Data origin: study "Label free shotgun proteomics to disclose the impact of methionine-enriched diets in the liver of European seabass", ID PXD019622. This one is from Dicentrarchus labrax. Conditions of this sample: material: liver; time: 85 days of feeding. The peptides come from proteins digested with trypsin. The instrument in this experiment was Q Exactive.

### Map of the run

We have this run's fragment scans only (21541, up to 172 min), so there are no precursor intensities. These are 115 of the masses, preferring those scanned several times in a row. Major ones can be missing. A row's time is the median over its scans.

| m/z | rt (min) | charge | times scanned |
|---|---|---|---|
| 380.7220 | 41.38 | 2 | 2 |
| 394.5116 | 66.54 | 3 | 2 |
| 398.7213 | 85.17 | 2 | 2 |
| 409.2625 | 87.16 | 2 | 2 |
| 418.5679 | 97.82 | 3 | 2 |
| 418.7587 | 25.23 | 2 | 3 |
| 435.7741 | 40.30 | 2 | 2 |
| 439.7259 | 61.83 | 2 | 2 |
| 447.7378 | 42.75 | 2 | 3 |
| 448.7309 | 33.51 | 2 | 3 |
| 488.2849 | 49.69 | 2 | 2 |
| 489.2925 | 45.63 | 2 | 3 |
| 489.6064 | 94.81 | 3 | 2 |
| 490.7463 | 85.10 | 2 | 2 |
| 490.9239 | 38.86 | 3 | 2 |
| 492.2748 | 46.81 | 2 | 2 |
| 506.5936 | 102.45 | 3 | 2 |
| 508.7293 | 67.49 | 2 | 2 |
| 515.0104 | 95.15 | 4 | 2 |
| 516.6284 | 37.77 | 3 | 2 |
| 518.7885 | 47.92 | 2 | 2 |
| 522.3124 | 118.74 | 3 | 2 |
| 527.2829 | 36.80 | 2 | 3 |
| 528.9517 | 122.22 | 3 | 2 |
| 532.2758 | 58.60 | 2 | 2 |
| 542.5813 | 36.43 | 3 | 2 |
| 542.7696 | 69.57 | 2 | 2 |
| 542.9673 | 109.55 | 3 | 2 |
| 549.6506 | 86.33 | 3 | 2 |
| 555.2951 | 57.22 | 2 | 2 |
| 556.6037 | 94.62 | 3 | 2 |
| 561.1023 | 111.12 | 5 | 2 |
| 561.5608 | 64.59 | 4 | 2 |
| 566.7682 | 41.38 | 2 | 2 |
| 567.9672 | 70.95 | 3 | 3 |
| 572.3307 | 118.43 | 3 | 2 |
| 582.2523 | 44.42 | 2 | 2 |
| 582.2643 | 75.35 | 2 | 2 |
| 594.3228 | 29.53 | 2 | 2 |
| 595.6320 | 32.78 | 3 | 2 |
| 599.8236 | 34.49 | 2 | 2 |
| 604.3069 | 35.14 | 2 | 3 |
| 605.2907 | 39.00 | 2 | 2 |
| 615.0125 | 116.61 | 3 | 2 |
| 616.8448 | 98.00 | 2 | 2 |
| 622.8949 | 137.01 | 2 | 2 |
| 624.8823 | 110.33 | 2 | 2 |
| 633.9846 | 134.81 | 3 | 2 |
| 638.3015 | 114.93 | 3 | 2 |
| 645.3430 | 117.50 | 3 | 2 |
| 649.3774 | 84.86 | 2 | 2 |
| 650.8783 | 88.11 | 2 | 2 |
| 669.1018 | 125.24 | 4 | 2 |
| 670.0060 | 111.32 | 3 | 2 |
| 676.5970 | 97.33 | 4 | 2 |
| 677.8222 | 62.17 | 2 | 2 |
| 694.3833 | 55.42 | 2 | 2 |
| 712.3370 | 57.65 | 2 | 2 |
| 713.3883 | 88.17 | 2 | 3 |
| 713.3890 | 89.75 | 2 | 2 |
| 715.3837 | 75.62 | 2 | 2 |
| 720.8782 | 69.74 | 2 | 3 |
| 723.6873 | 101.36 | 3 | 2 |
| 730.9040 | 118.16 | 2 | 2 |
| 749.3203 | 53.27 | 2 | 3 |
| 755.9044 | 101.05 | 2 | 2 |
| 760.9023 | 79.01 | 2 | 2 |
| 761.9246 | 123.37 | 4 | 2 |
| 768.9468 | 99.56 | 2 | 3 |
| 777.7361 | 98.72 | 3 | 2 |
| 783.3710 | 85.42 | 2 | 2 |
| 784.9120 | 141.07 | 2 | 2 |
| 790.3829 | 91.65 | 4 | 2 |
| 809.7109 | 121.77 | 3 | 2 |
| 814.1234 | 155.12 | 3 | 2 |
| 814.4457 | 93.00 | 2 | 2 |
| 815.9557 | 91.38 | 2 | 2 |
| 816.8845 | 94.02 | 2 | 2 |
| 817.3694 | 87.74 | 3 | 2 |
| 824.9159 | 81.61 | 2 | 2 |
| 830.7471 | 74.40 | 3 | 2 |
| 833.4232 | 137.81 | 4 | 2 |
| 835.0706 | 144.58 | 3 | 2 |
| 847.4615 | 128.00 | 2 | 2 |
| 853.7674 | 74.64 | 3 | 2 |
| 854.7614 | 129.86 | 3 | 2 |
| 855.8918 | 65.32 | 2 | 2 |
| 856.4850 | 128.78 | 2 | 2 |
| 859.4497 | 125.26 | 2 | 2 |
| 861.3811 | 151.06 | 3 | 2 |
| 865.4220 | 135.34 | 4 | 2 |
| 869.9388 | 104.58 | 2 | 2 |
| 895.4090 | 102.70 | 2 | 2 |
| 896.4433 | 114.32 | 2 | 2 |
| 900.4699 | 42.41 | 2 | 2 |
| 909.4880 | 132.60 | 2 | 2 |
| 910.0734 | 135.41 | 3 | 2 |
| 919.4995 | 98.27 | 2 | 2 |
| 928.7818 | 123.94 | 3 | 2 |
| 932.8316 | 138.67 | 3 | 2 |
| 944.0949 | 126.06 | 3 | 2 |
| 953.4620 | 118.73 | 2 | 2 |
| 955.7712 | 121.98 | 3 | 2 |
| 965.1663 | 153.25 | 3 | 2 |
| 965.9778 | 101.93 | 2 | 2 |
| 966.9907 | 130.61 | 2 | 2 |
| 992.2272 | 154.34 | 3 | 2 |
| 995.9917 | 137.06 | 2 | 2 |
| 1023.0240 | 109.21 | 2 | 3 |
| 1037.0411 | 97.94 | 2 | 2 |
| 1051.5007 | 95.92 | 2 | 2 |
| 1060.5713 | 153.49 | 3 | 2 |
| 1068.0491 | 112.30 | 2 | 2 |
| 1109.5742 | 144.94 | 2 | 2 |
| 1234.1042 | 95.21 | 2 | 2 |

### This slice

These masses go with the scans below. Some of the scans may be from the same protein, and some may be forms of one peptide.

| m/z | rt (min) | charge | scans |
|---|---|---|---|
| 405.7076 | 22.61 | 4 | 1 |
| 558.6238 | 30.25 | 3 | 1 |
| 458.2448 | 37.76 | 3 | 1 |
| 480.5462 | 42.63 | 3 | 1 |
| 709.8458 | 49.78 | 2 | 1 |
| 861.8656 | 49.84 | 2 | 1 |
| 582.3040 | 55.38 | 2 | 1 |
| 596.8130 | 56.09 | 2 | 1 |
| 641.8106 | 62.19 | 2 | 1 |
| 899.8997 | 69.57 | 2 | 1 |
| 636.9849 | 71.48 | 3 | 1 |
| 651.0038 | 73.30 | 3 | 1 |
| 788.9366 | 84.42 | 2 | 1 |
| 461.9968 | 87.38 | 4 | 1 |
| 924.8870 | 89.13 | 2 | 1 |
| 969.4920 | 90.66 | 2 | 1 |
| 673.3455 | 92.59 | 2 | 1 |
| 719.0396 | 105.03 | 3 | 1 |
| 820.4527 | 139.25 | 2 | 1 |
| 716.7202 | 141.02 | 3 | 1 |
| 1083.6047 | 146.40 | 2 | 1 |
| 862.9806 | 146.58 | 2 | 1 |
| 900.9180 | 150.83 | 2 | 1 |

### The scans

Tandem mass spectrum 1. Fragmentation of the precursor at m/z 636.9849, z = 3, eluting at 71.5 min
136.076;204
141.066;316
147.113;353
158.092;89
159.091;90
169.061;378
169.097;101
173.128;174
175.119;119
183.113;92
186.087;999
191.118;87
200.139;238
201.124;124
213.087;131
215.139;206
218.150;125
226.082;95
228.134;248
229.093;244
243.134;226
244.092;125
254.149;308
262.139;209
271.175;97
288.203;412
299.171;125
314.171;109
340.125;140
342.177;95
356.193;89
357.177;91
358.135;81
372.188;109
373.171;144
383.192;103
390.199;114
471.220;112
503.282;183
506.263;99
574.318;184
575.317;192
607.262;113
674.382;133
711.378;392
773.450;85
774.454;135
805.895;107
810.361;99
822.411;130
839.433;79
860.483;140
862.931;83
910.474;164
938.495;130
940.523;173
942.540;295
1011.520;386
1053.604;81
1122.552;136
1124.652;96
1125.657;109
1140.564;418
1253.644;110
ID: ANLENNLETAQHALQDK
ID confidence: confident, 99%
From: Early endosome antigen 1 (eea1, A0A8C4NWS6)
Peaks accounted for:
y1 147.11
y2 262.14
y3 390.20
y4 503.28
y5 574.32
y6 711.38
y6^2 356.19
y7 839.43
y8 910.47
y9 1011.52
y9^2 506.26
y10 1140.56
y11 1253.64
y14^2 805.90
b2 186.09
b3 299.17
y3-H2O 372.19
y3-NH3 373.17
y7-NH3 822.41
y10-H2O 1122.55
b2-NH3 169.06
a2 158.09
a3 271.18
int(NL-CO) 200.14
int(LE-CO) 215.14
int(EN-H2O) 226.08
int(NL) 228.13
int(NN) 229.09
int(LE) 243.13
int(EN) 244.09
int(ENN-H2O) 340.13
int(NNL) 342.18
int(NLE) 357.18
int(ENN) 358.14
int(NLEN) 471.22

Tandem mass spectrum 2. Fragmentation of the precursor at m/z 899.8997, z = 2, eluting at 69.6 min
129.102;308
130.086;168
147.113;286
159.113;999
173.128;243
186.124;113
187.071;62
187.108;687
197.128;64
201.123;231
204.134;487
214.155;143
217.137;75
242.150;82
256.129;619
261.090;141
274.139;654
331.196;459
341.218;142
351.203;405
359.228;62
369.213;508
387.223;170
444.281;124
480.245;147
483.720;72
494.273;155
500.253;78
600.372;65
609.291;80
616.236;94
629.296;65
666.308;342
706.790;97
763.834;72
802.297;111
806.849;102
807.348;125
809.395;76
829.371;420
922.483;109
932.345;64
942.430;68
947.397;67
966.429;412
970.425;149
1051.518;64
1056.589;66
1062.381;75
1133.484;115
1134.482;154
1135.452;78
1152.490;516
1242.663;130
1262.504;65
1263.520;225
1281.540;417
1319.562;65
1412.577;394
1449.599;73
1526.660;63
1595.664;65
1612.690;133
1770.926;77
ID: SVSLMEGEHYGEEFGK
ID confidence: confident, 99%
From: glutathione transferase (gstt1b, A0A8P4KIW5)
Peaks accounted for:
y1 147.11
y2 204.13
y3 351.20
y4 480.25
y5 609.29
y6 666.31
y7 829.37
y8 966.43
y8^2 483.72
y10 1152.49
y11 1281.54
y12 1412.58
y12^2 706.79
y14 1612.69
y14^2 806.85
b2 187.11
b3 274.14
b4 387.22
b9 970.43
b10 1133.48
b12 1319.56
b14 1595.66
y1-H2O 129.10
y1-NH3 130.09
y2-H2O 186.12
y10-H2O 1134.48
y11-H2O 1263.52
b3-H2O 256.13
b4-H2O 369.21
b5-H2O 500.25
b6-H2O 629.30
a2 159.11
a4 359.23
a9 942.43
int(SL-CO) 173.13
int(EG) 187.07
int(SL) 201.12
int(ME) 261.09
y14^2 M+1 807.35

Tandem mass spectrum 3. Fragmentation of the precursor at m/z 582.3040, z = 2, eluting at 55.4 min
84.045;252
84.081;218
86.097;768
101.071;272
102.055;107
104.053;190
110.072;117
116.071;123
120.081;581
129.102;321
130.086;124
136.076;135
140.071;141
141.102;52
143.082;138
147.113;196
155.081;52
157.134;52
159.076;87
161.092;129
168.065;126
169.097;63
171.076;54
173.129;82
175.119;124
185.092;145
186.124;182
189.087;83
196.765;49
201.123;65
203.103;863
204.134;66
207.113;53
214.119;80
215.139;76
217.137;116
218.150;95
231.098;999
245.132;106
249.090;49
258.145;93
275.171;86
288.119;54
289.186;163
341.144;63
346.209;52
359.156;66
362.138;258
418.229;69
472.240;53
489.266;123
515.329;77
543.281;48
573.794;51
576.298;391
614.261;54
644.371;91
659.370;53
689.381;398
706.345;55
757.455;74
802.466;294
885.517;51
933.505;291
ID: TEMLLSAEAAK
ID confidence: confident, 99%
From: Early endosome antigen 1 (eea1, A0A8C4NWS6)
Peaks accounted for:
y1 147.11
y2 218.15
y3 289.19
y4 418.23
y5 489.27
y6 576.30
y7 689.38
y8 802.47
y9 933.51
b2 231.10
b3 362.14
y1-H2O 129.10
y1-NH3 130.09
y2-NH3 201.12
y5-NH3 472.24
a2 203.10
p-NH3^2 573.79
int(AA) 143.08
int(SA) 159.08
int(ML-CO) 217.14
int(ML) 245.13
int(SAE) 288.12
int(SAEA) 359.16
immonium E-H2O 84.05
immonium K-NH3 84.08
immonium L/I 86.10
immonium E 102.06
immonium M 104.05

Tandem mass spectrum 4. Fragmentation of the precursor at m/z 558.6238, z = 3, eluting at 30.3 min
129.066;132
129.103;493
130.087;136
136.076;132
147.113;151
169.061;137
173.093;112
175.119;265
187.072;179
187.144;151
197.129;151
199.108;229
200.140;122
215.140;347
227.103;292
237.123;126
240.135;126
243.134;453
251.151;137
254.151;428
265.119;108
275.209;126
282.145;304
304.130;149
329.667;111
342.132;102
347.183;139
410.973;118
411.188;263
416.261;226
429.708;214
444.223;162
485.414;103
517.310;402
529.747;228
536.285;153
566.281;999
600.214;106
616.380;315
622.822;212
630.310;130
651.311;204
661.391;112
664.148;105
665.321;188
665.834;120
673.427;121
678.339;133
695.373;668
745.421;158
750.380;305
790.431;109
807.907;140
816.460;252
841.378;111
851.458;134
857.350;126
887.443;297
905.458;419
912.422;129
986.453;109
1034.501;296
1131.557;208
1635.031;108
ID: RSREEAEAEVTALGR
ID confidence: confident, 99%
From: Tropomyosin alpha-3 chain (LOC127372349, A0A8P4G915)
Peaks accounted for:
y1 175.12
y4 416.26
y5 517.31
y6 616.38
y7 745.42
y8 816.46
b5^2 329.67
b7^2 429.71
b9^2 529.75
b12^2 665.32
b14^2 750.38
b7-NH3 841.38
b8-NH3 912.42

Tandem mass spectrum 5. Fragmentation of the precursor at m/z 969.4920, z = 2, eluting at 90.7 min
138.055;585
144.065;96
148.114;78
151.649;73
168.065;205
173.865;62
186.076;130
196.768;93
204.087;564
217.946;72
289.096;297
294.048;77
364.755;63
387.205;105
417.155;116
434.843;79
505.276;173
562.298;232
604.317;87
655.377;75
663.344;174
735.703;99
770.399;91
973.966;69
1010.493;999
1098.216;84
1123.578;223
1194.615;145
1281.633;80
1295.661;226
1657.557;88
ID: LLC[Carbamidomethyl]QQTALPSYTGPNFK
ID confidence: confident, 99%
From: Chromosome 1 open reading frame 50 (cunh1orf50, E6ZGA2)
Peaks accounted for:
y4 505.28
y5 562.30
y6 663.34
y9 1010.49
y10 1123.58
y11 1194.62
y12 1295.66
b3 387.21
int(C[Carbamidomethyl]Q) 289.10
int(C[Carbamidomethyl]QQ) 417.16

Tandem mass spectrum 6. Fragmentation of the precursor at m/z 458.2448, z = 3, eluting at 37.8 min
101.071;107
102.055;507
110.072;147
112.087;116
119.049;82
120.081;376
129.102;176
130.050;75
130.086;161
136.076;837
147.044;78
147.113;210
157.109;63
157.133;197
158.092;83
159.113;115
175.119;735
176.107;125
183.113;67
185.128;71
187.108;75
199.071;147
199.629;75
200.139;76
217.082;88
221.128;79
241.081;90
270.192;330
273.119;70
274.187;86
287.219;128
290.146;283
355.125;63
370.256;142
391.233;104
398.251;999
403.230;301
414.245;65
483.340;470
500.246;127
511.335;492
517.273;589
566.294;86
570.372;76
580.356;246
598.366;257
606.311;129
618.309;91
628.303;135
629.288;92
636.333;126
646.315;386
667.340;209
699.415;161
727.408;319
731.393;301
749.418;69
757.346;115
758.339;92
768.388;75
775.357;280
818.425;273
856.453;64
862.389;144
ID: RLQLSEENLDR
ID confidence: confident, 99%
From: Tropomyosin alpha-3 chain (LOC127372349, A0A8P4G915)
Peaks accounted for:
y1 175.12
y2 290.15
y3 403.23
y4 517.27
y5 646.32
y6 775.36
y7 862.39
b2 270.19
b3 398.25
b3^2 199.63
b4 511.34
b5 598.37
b6 727.41
b7 856.45
y1-H2O 157.11
y1-NH3 158.09
y2-NH3 273.12
y4-NH3 500.25
y5-H2O 628.30
y5-NH3 629.29
y6-H2O 757.35
b5-H2O 580.36
a3 370.26
a4 483.34
a5 570.37
a6 699.42
int(SE-H2O) 199.07
int(SE) 217.08
immonium Q 101.07
immonium E 102.06
immonium R-NH3 112.09

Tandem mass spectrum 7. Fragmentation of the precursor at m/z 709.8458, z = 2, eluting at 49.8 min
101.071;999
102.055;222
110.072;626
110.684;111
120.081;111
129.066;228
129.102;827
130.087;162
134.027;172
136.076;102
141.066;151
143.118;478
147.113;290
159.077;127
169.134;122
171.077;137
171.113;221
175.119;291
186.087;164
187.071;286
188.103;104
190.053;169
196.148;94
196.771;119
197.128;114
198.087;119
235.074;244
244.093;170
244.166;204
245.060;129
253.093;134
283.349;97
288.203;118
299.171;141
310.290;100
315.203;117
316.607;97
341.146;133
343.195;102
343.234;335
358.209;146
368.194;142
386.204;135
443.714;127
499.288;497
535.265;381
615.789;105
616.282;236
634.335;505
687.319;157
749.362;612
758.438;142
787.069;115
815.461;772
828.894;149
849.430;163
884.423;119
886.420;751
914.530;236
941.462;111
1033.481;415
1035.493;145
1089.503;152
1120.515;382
ID: GLQSFHDVSC[Carbamidomethyl]IR
ID confidence: confident, 99%
From: Metalloendopeptidase (LOC127353397, A0A8C4I8X4)
Peaks accounted for:
y1 175.12
y2 288.20
y4 535.27
y5 634.34
y6 749.36
y7 886.42
y7^2 443.71
y8 1033.48
y9 1120.52
b2 171.11
b3 299.17
b4 386.20
b8 884.42
y10-H2O^2 615.79
y10-NH3^2 616.28
b4-H2O 368.19
a2 143.12
a4 358.21
immonium Q 101.07
immonium H 110.07
immonium F 120.08

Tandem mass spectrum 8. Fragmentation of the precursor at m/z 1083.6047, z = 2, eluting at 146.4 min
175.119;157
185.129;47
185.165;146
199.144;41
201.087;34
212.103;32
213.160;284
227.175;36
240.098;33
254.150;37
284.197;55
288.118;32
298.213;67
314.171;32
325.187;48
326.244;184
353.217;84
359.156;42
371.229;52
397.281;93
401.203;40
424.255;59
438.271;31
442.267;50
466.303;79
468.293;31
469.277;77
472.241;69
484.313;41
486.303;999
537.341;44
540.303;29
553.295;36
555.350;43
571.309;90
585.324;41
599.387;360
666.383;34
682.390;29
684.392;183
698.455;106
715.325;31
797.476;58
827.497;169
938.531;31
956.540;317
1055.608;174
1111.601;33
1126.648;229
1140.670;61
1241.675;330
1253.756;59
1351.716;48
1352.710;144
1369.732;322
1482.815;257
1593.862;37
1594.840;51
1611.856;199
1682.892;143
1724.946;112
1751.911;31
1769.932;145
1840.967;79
ID: VIIASAELQDAVEEVLPTLR
ID confidence: confident, 99%
From: long-chain-fatty-acid--CoA ligase (zgc:101540, A0A8C4EJM4)
Peaks accounted for:
y1 175.12
y4 486.30
y5 599.39
y6 698.46
y7 827.50
y8 956.54
y9 1055.61
y10 1126.65
y11 1241.68
y12 1369.73
y13 1482.82
y14 1611.86
y15 1682.89
y16 1769.93
y17 1840.97
b2 213.16
b3 326.24
b4 397.28
b5 484.31
b6 555.35
b7 684.39
b8 797.48
b11 1111.60
y4-H2O 468.29
y4-NH3 469.28
y8-H2O 938.53
y12-H2O 1351.72
y12-NH3 1352.71
y14-H2O 1593.86
y14-NH3 1594.84
y16-H2O 1751.91
b5-H2O 466.30
b6-H2O 537.34
b7-H2O 666.38
a2 185.17
int(IA) 185.13
int(AE) 201.09
int(II) 227.18
int(SAE) 288.12
int(IIA) 298.21
int(AEL) 314.17
int(ASAE) 359.16
int(SAEL) 401.20

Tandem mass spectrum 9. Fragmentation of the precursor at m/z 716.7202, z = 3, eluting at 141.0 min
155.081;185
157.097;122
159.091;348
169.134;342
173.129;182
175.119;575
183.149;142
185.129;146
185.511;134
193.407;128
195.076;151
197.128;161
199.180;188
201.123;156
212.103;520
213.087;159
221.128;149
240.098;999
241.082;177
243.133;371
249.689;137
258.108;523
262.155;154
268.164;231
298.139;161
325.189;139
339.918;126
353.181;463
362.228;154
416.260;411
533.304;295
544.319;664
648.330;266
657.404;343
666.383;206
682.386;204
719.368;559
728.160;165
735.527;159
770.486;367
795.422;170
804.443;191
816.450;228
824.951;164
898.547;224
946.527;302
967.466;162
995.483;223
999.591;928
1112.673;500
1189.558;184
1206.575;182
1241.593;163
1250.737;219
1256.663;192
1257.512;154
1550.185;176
ID: EQLEGEVNHLTQLLQGALR
ID confidence: confident, 99%
From: Retinoic acid induced 14 (rai14, A0A8C4HJZ8)
Peaks accounted for:
y1 175.12
y4 416.26
y5 544.32
y6 657.40
y7 770.49
y8 898.55
y9 999.59
y10 1112.67
y12^2 682.39
y15^2 824.95
b2 258.11
y15-NH3^2 816.45
b2-H2O 240.10
b2-NH3 241.08
b3-H2O 353.18
int(AL) 185.13
int(LE) 243.13

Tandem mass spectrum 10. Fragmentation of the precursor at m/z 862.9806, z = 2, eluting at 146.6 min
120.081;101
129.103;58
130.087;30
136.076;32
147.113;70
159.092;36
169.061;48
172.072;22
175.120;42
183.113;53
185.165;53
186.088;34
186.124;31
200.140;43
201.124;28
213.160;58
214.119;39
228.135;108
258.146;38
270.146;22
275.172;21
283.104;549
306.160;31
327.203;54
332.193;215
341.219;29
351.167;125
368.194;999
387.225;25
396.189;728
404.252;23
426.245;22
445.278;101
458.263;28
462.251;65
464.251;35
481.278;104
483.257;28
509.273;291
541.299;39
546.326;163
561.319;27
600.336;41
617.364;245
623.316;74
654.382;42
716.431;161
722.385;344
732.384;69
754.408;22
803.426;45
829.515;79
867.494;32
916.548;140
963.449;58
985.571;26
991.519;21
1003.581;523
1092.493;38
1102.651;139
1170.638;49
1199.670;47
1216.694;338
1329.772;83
ID: no reliable match

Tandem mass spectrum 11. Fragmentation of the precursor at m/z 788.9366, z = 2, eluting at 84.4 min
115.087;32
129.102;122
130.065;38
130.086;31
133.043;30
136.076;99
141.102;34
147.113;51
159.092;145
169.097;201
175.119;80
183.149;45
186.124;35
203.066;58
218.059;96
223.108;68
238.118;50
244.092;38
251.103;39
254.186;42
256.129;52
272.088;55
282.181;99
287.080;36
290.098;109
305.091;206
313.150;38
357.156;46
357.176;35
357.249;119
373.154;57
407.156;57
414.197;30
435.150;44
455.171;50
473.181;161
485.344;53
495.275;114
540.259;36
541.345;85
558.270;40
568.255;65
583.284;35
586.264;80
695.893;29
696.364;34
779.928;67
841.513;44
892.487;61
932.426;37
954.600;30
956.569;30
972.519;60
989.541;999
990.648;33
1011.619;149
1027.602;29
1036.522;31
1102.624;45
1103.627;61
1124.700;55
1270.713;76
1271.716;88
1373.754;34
ID: SDSYLGLDQIKPLK
ID confidence: confident, 99%
From: Translocation protein SEC63 homolog (sec63, A0A8C4DXC7)
Peaks accounted for:
y1 147.11
y3 357.25
y4 485.34
y7 841.51
y8 954.60
y9 1011.62
y10 1124.70
b2 203.07
b3 290.10
y1-H2O 129.10
y1-NH3 130.09
b3-H2O 272.09
b4-H2O 435.15
p-H2O^2 779.93
immonium Y 136.08

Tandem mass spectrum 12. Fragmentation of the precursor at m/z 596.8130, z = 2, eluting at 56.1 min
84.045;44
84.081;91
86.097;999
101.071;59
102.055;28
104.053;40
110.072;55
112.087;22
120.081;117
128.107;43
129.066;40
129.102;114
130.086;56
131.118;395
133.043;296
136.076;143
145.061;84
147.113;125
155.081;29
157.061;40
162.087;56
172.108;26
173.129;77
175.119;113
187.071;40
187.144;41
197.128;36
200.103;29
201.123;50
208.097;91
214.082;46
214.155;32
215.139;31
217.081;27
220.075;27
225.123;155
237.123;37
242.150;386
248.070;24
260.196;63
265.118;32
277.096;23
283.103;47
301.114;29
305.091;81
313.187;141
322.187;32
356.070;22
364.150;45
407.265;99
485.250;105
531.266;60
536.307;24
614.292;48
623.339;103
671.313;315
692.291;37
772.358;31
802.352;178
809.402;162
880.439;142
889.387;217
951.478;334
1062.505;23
ID: LQAAGESEFLK
ID confidence: confident, 99%
From: Huntingtin-interacting protein 1-related protein (hip1, A0A8C4DZM6)
Peaks accounted for:
y1 147.11
y2 260.20
y3 407.27
y4 536.31
y5 623.34
y7 809.40
y8 880.44
y9 951.48
b2 242.15
b3 313.19
y1-H2O 129.10
y1-NH3 130.09
y10-NH3 1062.51
y10-H2O^2 531.27
b2-NH3 225.12
a2 214.16
int(AG) 129.07
int(QA-CO) 172.11
int(GE) 187.07
int(QA) 200.10
int(ES) 217.08
int(SEF) 364.15
immonium E-H2O 84.05
immonium K-NH3 84.08
immonium L/I 86.10
immonium Q 101.07
immonium E 102.06
immonium F 120.08

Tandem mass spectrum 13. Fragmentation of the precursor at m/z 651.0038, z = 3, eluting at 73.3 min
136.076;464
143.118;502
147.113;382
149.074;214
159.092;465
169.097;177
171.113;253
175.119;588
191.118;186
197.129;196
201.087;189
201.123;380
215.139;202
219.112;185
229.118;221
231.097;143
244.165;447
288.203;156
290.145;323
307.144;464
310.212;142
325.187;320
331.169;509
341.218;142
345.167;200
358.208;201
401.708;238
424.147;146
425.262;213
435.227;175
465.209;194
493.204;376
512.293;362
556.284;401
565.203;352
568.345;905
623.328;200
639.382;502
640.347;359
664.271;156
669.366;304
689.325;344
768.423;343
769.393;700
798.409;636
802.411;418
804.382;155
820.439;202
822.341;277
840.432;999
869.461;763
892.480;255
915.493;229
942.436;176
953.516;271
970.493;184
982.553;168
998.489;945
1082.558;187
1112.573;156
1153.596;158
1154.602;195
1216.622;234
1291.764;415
ID: GRVNELEAELAEQSHLR
ID confidence: confident, 99%
From: Huntingtin-interacting protein 1-related protein (hip1, A0A8C4DZM6)
Peaks accounted for:
y1 175.12
y2 288.20
y3 425.26
y4 512.29
y5 640.35
y6 769.39
y7 840.43
y8 953.52
y9 1082.56
y10 1153.60
b5 556.28
b6 669.37
b7 798.41
b8^2 435.23
b9 998.49
y5-NH3 623.33
a9 970.49
y10 M+1 1154.60

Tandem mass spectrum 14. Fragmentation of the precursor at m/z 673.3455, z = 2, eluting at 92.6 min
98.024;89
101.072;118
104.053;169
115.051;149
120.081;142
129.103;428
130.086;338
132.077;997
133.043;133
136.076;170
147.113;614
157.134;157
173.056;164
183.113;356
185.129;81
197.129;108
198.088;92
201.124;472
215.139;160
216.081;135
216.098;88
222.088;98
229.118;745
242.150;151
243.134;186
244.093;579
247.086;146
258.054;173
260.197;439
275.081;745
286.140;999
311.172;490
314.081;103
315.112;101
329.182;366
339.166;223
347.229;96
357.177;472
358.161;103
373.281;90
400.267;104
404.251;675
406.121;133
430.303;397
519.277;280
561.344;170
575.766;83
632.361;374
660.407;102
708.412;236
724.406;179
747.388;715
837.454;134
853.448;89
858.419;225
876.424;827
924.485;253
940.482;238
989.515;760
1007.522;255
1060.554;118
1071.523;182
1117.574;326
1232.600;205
ID: LDGALEDLN[Deamidated]GSLK
ID confidence: confident, 99%
From: glutathione transferase (gstt1b, A0A8P4KIW5)
Peaks accounted for:
y1 147.11
y2 260.20
y3 347.23
y4 404.25
y5 519.28
y6 632.36
y7 747.39
y8 876.42
y9 989.52
y10 1060.55
y11 1117.57
y12 1232.60
b2 229.12
b3 286.14
b4 357.18
y1-H2O 129.10
y1-NH3 130.09
y8-H2O 858.42
b4-H2O 339.17
a2 201.12
a4 329.18
int(AL-CO) 157.13
int(DG) 173.06
int(AL) 185.13
int(LE-CO) 215.14
int(GAL) 242.15
int(LE) 243.13
int(DGA) 244.09
int(LED) 358.16

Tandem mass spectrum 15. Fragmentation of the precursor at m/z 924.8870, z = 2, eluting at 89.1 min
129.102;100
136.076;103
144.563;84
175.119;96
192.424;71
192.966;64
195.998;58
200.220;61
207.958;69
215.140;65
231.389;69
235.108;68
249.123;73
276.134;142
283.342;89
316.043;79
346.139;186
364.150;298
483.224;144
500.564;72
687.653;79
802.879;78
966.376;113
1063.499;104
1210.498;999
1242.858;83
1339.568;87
ID: FTDFQPFC[Carbamidomethyl]C[Carbamidomethyl]SETGPR
ID confidence: fairly confident, 90%
From: Protein phosphatase 6, regulatory subunit 2b (ppp6r2b, A0A8C4IJW4)
Peaks accounted for:
y1 175.12
y8 966.38
y10 1210.50
b2 249.12
b3 364.15
b3-H2O 346.14
int(FQ) 276.13

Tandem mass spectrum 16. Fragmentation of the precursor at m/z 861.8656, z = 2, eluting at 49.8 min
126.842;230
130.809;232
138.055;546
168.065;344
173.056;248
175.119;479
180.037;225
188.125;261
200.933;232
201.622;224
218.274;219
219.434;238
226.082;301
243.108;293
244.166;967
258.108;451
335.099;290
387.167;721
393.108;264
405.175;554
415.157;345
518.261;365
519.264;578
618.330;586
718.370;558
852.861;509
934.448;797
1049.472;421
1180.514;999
ID: QNDGQMDSEDSVLER
ID confidence: confident, 99%
From: Early endosome antigen 1 (eea1, A0A8C4NWS6)
Peaks accounted for:
y1 175.12
y6 718.37
y8 934.45
y9 1049.47
y10 1180.51
b2 243.11
b4 415.16
b2-NH3 226.08
p-H2O^2 852.86

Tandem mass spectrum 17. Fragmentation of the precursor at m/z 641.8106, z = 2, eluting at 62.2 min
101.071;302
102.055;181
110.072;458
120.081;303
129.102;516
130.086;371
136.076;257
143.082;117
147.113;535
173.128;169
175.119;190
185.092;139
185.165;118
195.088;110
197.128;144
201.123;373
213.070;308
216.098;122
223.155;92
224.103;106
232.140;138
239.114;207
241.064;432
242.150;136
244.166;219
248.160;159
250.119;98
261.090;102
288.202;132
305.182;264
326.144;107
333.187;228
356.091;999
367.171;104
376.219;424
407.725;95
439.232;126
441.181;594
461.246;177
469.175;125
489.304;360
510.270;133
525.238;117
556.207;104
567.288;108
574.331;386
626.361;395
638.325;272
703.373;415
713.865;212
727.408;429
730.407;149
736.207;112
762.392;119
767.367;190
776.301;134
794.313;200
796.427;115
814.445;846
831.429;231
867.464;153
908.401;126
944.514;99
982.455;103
ID: C[Pyro-carbamidomethyl]PDISTHLAGTK
ID confidence: leaning, 75%
Competing matches: anything else [doubtful, 25%]
From: Glutathione synthetase (gss, A0A8C4F825), if the peptide is right
Peaks accounted for:
y1 147.11
y2 248.16
y3 305.18
y4 376.22
y5 489.30
y6 626.36
y7 727.41
y8 814.45
y8^2 407.73
b2 241.06
b3 356.09
b4 469.18
b5 556.21
b7 794.31
y1-H2O 129.10
y1-NH3 130.09
y8-H2O 796.43
b7-H2O 776.30
a2 213.07
a4 441.18
int(IS-CO) 173.13
int(IS) 201.12
int(TH) 239.11
int(LAG) 242.15
int(STH) 326.14
int(ISTH) 439.23
immonium H 110.07

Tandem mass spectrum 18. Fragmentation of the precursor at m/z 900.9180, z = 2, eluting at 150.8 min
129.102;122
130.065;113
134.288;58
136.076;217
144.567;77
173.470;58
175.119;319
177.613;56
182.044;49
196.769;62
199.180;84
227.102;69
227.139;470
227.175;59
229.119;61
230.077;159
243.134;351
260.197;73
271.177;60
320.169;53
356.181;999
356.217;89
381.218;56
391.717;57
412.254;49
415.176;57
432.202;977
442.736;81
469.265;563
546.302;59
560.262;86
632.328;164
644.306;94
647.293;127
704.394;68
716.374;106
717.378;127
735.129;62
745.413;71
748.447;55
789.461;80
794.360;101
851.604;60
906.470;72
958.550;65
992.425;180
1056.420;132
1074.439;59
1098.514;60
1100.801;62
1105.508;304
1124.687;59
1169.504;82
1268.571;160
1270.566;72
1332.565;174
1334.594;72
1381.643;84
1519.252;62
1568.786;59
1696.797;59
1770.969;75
ID: [Acetyl]-ALELYLDM[Oxidation]FSQPC[Carbamidomethyl]R
ID confidence: confident, 99%
From: glutathione transferase (gstt1b, A0A8P4KIW5)
Peaks accounted for:
y1 175.12
y3 432.20
y4 560.26
y5 647.29
y6 794.36
y8 1056.42
y9 1169.50
y10 1332.57
b2 227.14
b3 356.18
b4 469.27
b5 632.33
b6 745.41
y3-NH3 415.18
y8-CH4SO 992.43
y9-CH4SO 1105.51
y10-CH4SO 1268.57
int(LD) 229.12
int(LE) 243.13
int(LEL) 356.22
immonium Y 136.08

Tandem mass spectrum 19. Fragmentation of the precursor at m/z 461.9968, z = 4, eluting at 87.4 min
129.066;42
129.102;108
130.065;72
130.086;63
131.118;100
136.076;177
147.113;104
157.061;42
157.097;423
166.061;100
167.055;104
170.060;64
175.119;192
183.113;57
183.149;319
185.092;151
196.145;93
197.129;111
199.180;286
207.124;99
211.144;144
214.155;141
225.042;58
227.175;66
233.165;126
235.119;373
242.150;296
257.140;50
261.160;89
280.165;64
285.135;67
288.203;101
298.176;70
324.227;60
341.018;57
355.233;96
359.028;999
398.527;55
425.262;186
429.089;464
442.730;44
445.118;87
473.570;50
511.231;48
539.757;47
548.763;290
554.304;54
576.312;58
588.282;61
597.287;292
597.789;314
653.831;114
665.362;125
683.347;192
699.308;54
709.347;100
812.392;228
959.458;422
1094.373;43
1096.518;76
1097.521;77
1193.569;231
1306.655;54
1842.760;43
ID: SPLLQLPHFEEEHLR
ID confidence: confident, 99%
From: Translocation protein SEC63 homolog (sec63, A0A8C4DXC7)
Peaks accounted for:
y1 175.12
y2 288.20
y3 425.26
y4 554.30
y5 683.35
y6 812.39
y7 959.46
y8 1096.52
y8^2 548.76
y9 1193.57
y9^2 597.29
y9^3 398.53
y10 1306.66
y10^2 653.83
b2 185.09
b3 298.18
y8-H2O^2 539.76
y9-H2O^2 588.28
y11-NH3^2 709.35
b3-H2O 280.17
a2 157.10
int(PLL) 324.23
int(LLQ) 355.23
int(PHFE) 511.23
y9^2 M+1 597.79
y8 M+1 1097.52

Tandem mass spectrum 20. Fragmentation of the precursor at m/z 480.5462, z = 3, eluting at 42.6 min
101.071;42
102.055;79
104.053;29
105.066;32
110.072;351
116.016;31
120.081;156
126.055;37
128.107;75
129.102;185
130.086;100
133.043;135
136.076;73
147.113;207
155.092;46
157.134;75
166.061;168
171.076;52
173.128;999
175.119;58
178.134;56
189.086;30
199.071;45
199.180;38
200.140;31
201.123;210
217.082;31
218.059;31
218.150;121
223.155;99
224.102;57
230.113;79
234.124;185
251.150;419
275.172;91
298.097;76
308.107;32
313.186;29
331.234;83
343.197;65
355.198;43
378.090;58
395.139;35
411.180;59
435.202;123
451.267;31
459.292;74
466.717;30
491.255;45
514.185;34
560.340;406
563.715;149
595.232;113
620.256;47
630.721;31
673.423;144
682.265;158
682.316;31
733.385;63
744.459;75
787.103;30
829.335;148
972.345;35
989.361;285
ID: SLLHC[Carbamidomethyl]FSC[Carbamidomethyl]C[Carbamidomethyl]GAK
ID confidence: confident, 99%
From: long-chain-fatty-acid--CoA ligase (zgc:101540, A0A8C4EJM4)
Peaks accounted for:
y1 147.11
y2 218.15
y3 275.17
y4 435.20
y5 595.23
y6 682.27
y7 829.34
y8 989.36
y9^2 563.72
y10^2 620.26
b2 201.12
b4 451.27
y1-H2O 129.10
y1-NH3 130.09
y2-H2O 200.14
y8-NH3 972.35
a2 173.13
int(C[Carbamidomethyl]G) 218.06
int(LH-CO) 223.16
int(LH) 251.15
int(HC[Carbamidomethyl]) 298.10
int(C[Carbamidomethyl]F) 308.11
int(C[Carbamidomethyl]C[Carbamidomethyl]G) 378.09
int(C[Carbamidomethyl]FS) 395.14
int(LHC[Carbamidomethyl]) 411.18
immonium H 110.07
immonium F 120.08
immonium C(cam) 133.04
Another precursor seems to contribute: ESALTQLAK (2+), giving b2 217.08, y3 331.23, y4 459.29, y5 560.34, y6 673.42, y7 744.46

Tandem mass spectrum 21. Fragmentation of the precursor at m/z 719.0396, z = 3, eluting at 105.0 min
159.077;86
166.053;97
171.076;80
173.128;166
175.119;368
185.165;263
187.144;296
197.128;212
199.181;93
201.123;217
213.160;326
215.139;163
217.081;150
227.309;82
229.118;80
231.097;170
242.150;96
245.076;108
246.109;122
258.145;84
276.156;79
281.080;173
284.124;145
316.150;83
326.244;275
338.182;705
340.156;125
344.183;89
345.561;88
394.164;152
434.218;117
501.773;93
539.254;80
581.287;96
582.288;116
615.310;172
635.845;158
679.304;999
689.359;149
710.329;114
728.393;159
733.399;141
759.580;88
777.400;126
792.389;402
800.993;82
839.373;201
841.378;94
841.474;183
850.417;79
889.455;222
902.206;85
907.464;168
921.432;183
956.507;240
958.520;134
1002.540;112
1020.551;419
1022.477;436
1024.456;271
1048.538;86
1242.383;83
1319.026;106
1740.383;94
ID: GPVHTQISSLITELPEDYR
ID confidence: confident, 99%
From: Protein phosphatase 6, regulatory subunit 2b (ppp6r2b, A0A8C4IJW4)
Peaks accounted for:
y1 175.12
y2 338.18
y5 679.30
y5^2 340.16
y6 792.39
y7 921.43
y8 1022.48
b7 733.40
b9 907.46
b10 1020.55
b9-H2O 889.46
b10-H2O 1002.54
b10-H2O^2 501.77
int(ITE) 344.18

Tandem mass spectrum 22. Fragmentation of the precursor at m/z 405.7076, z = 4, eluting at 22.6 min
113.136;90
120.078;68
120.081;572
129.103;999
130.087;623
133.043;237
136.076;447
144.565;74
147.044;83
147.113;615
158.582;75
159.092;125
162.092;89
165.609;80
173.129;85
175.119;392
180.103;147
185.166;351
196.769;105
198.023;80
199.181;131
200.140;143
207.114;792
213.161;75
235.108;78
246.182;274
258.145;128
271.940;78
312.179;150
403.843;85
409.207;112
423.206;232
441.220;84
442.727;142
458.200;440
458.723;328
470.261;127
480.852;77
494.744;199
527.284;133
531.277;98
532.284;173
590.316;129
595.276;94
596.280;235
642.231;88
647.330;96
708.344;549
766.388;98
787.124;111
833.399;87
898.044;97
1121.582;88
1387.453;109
ID: RDADLHHAAC[Carbamidomethyl]NIVK
ID confidence: fairly confident, 90%
From: Chromosome 1 open reading frame 50 (cunh1orf50, E6ZGA2)
Peaks accounted for:
y1 147.11
y2 246.18
b4 458.20
b6 708.34
b7^2 423.21
b8^2 458.72
y1-H2O 129.10
y1-NH3 130.09
immonium C(cam) 133.04

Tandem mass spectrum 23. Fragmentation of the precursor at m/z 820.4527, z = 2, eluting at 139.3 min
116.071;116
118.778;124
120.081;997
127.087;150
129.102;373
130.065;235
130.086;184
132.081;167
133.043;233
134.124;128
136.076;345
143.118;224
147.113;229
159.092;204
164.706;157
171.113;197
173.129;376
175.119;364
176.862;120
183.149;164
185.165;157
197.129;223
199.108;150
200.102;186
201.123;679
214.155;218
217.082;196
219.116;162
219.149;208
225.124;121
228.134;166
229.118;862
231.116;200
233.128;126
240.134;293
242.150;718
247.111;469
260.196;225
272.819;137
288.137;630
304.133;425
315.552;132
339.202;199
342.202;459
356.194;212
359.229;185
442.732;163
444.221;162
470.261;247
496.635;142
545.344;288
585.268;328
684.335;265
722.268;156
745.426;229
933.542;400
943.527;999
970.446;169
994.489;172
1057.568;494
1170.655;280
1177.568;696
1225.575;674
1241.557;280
ID: DLIQLNPTAEWVIK
ID confidence: confident, 99%
From: Rho GTPase activating protein 18 (A0A8C4E0S0)
Peaks accounted for:
y1 147.11
y2 260.20
y4 545.34
y6 745.43
y8 943.53
y9 1057.57
y10 1170.66
b2 229.12
b3 342.20
b4 470.26
y1-H2O 129.10
y1-NH3 130.09
a2 201.12
int(QLN) 356.19
int(PTAEW) 585.27
int(PTAEWV) 684.34
immonium W 159.09

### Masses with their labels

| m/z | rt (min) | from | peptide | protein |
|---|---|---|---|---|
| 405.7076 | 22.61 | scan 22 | RDADLHHAAC[Carbamidomethyl]NIVK | cunh1orf50 |
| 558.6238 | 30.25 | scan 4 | RSREEAEAEVTALGR | Tropomyosin alpha-3 chain (A0A8P4G915) |
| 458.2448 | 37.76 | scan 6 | RLQLSEENLDR | Tropomyosin alpha-3 chain (A0A8P4G915) |
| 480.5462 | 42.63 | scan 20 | SLLHC[Carbamidomethyl]FSC[Carbamidomethyl]C[Carbamidomethyl]GAK | long-chain-fatty-acid--CoA ligase (A0A8C4EJM4) |
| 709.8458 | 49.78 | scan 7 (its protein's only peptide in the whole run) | GLQSFHDVSC[Carbamidomethyl]IR | Metalloendopeptidase (A0A8C4I8X4) (rests on one peptide) |
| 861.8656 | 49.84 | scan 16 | QNDGQMDSEDSVLER | eea1 |
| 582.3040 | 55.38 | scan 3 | TEMLLSAEAAK | eea1 |
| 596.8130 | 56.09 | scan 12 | LQAAGESEFLK | hip1 |
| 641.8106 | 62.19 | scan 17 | C[Pyro-carbamidomethyl]PDISTHLAGTK (uncertain) | gss, if the peptide is right |
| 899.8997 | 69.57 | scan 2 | SVSLMEGEHYGEEFGK | gstt1b |
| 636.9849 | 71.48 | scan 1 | ANLENNLETAQHALQDK | eea1 |
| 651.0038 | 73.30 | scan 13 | GRVNELEAELAEQSHLR | hip1 |
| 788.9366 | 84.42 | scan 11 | SDSYLGLDQIKPLK | sec63 |
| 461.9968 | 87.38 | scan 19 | SPLLQLPHFEEEHLR | sec63 |
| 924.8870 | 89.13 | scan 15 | FTDFQPFC[Carbamidomethyl]C[Carbamidomethyl]SETGPR | ppp6r2b |
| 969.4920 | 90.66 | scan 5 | LLC[Carbamidomethyl]QQTALPSYTGPNFK | cunh1orf50 |
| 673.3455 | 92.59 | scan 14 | LDGALEDLN[Deamidated]GSLK | gstt1b |
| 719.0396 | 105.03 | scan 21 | GPVHTQISSLITELPEDYR | ppp6r2b |
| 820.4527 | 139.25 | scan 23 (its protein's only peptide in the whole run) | DLIQLNPTAEWVIK | Rho GTPase activating protein 18 (A0A8C4E0S0) (rests on one peptide) |
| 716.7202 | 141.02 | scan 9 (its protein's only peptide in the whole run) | EQLEGEVNHLTQLLQGALR | rai14 (rests on one peptide) |
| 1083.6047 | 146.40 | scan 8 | VIIASAELQDAVEEVLPTLR | long-chain-fatty-acid--CoA ligase (A0A8C4EJM4) |
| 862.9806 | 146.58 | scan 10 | unknown | - |
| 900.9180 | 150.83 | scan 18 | [Acetyl]-ALELYLDM[Oxidation]FSQPC[Carbamidomethyl]R | gstt1b |

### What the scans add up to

- Scans 1, 3 and 16: 3 peptides of Early endosome antigen 1 (eea1, A0A8C4NWS6). These scans cover residues 112-126, 637-647 and 652-668 of its 1400 residues.
- Scans 2, 14 and 18: 3 peptides of glutathione transferase (gstt1b, A0A8P4KIW5). These scans cover residues 2-15, 32-47 and 133-145 of its 241 residues.
- Scans 4 and 6: 2 peptides of Tropomyosin alpha-3 chain (LOC127372349, A0A8P4G915). These scans cover residues 41-66 of its 249 residues.
- Scans 5 and 22: 2 peptides of Chromosome 1 open reading frame 50 (cunh1orf50, E6ZGA2). These scans cover residues 91-104 and 169-185 of its 189 residues.
- Scans 8 and 20: 2 peptides of long-chain-fatty-acid--CoA ligase (zgc:101540, A0A8C4EJM4). These scans cover residues 152-183 of its 630 residues.
- Scans 11 and 19: 2 peptides of Translocation protein SEC63 homolog (sec63, A0A8C4DXC7). These scans cover residues 380-394 and 688-701 of its 761 residues.
- Scans 12 and 13: 2 peptides of Huntingtin-interacting protein 1-related protein (hip1, A0A8C4DZM6). These scans cover residues 407-434 of its 1124 residues.
- Scans 15 and 21: 2 peptides of Protein phosphatase 6, regulatory subunit 2b (ppp6r2b, A0A8C4IJW4). These scans cover residues 502-520 and 764-778 of its 936 residues.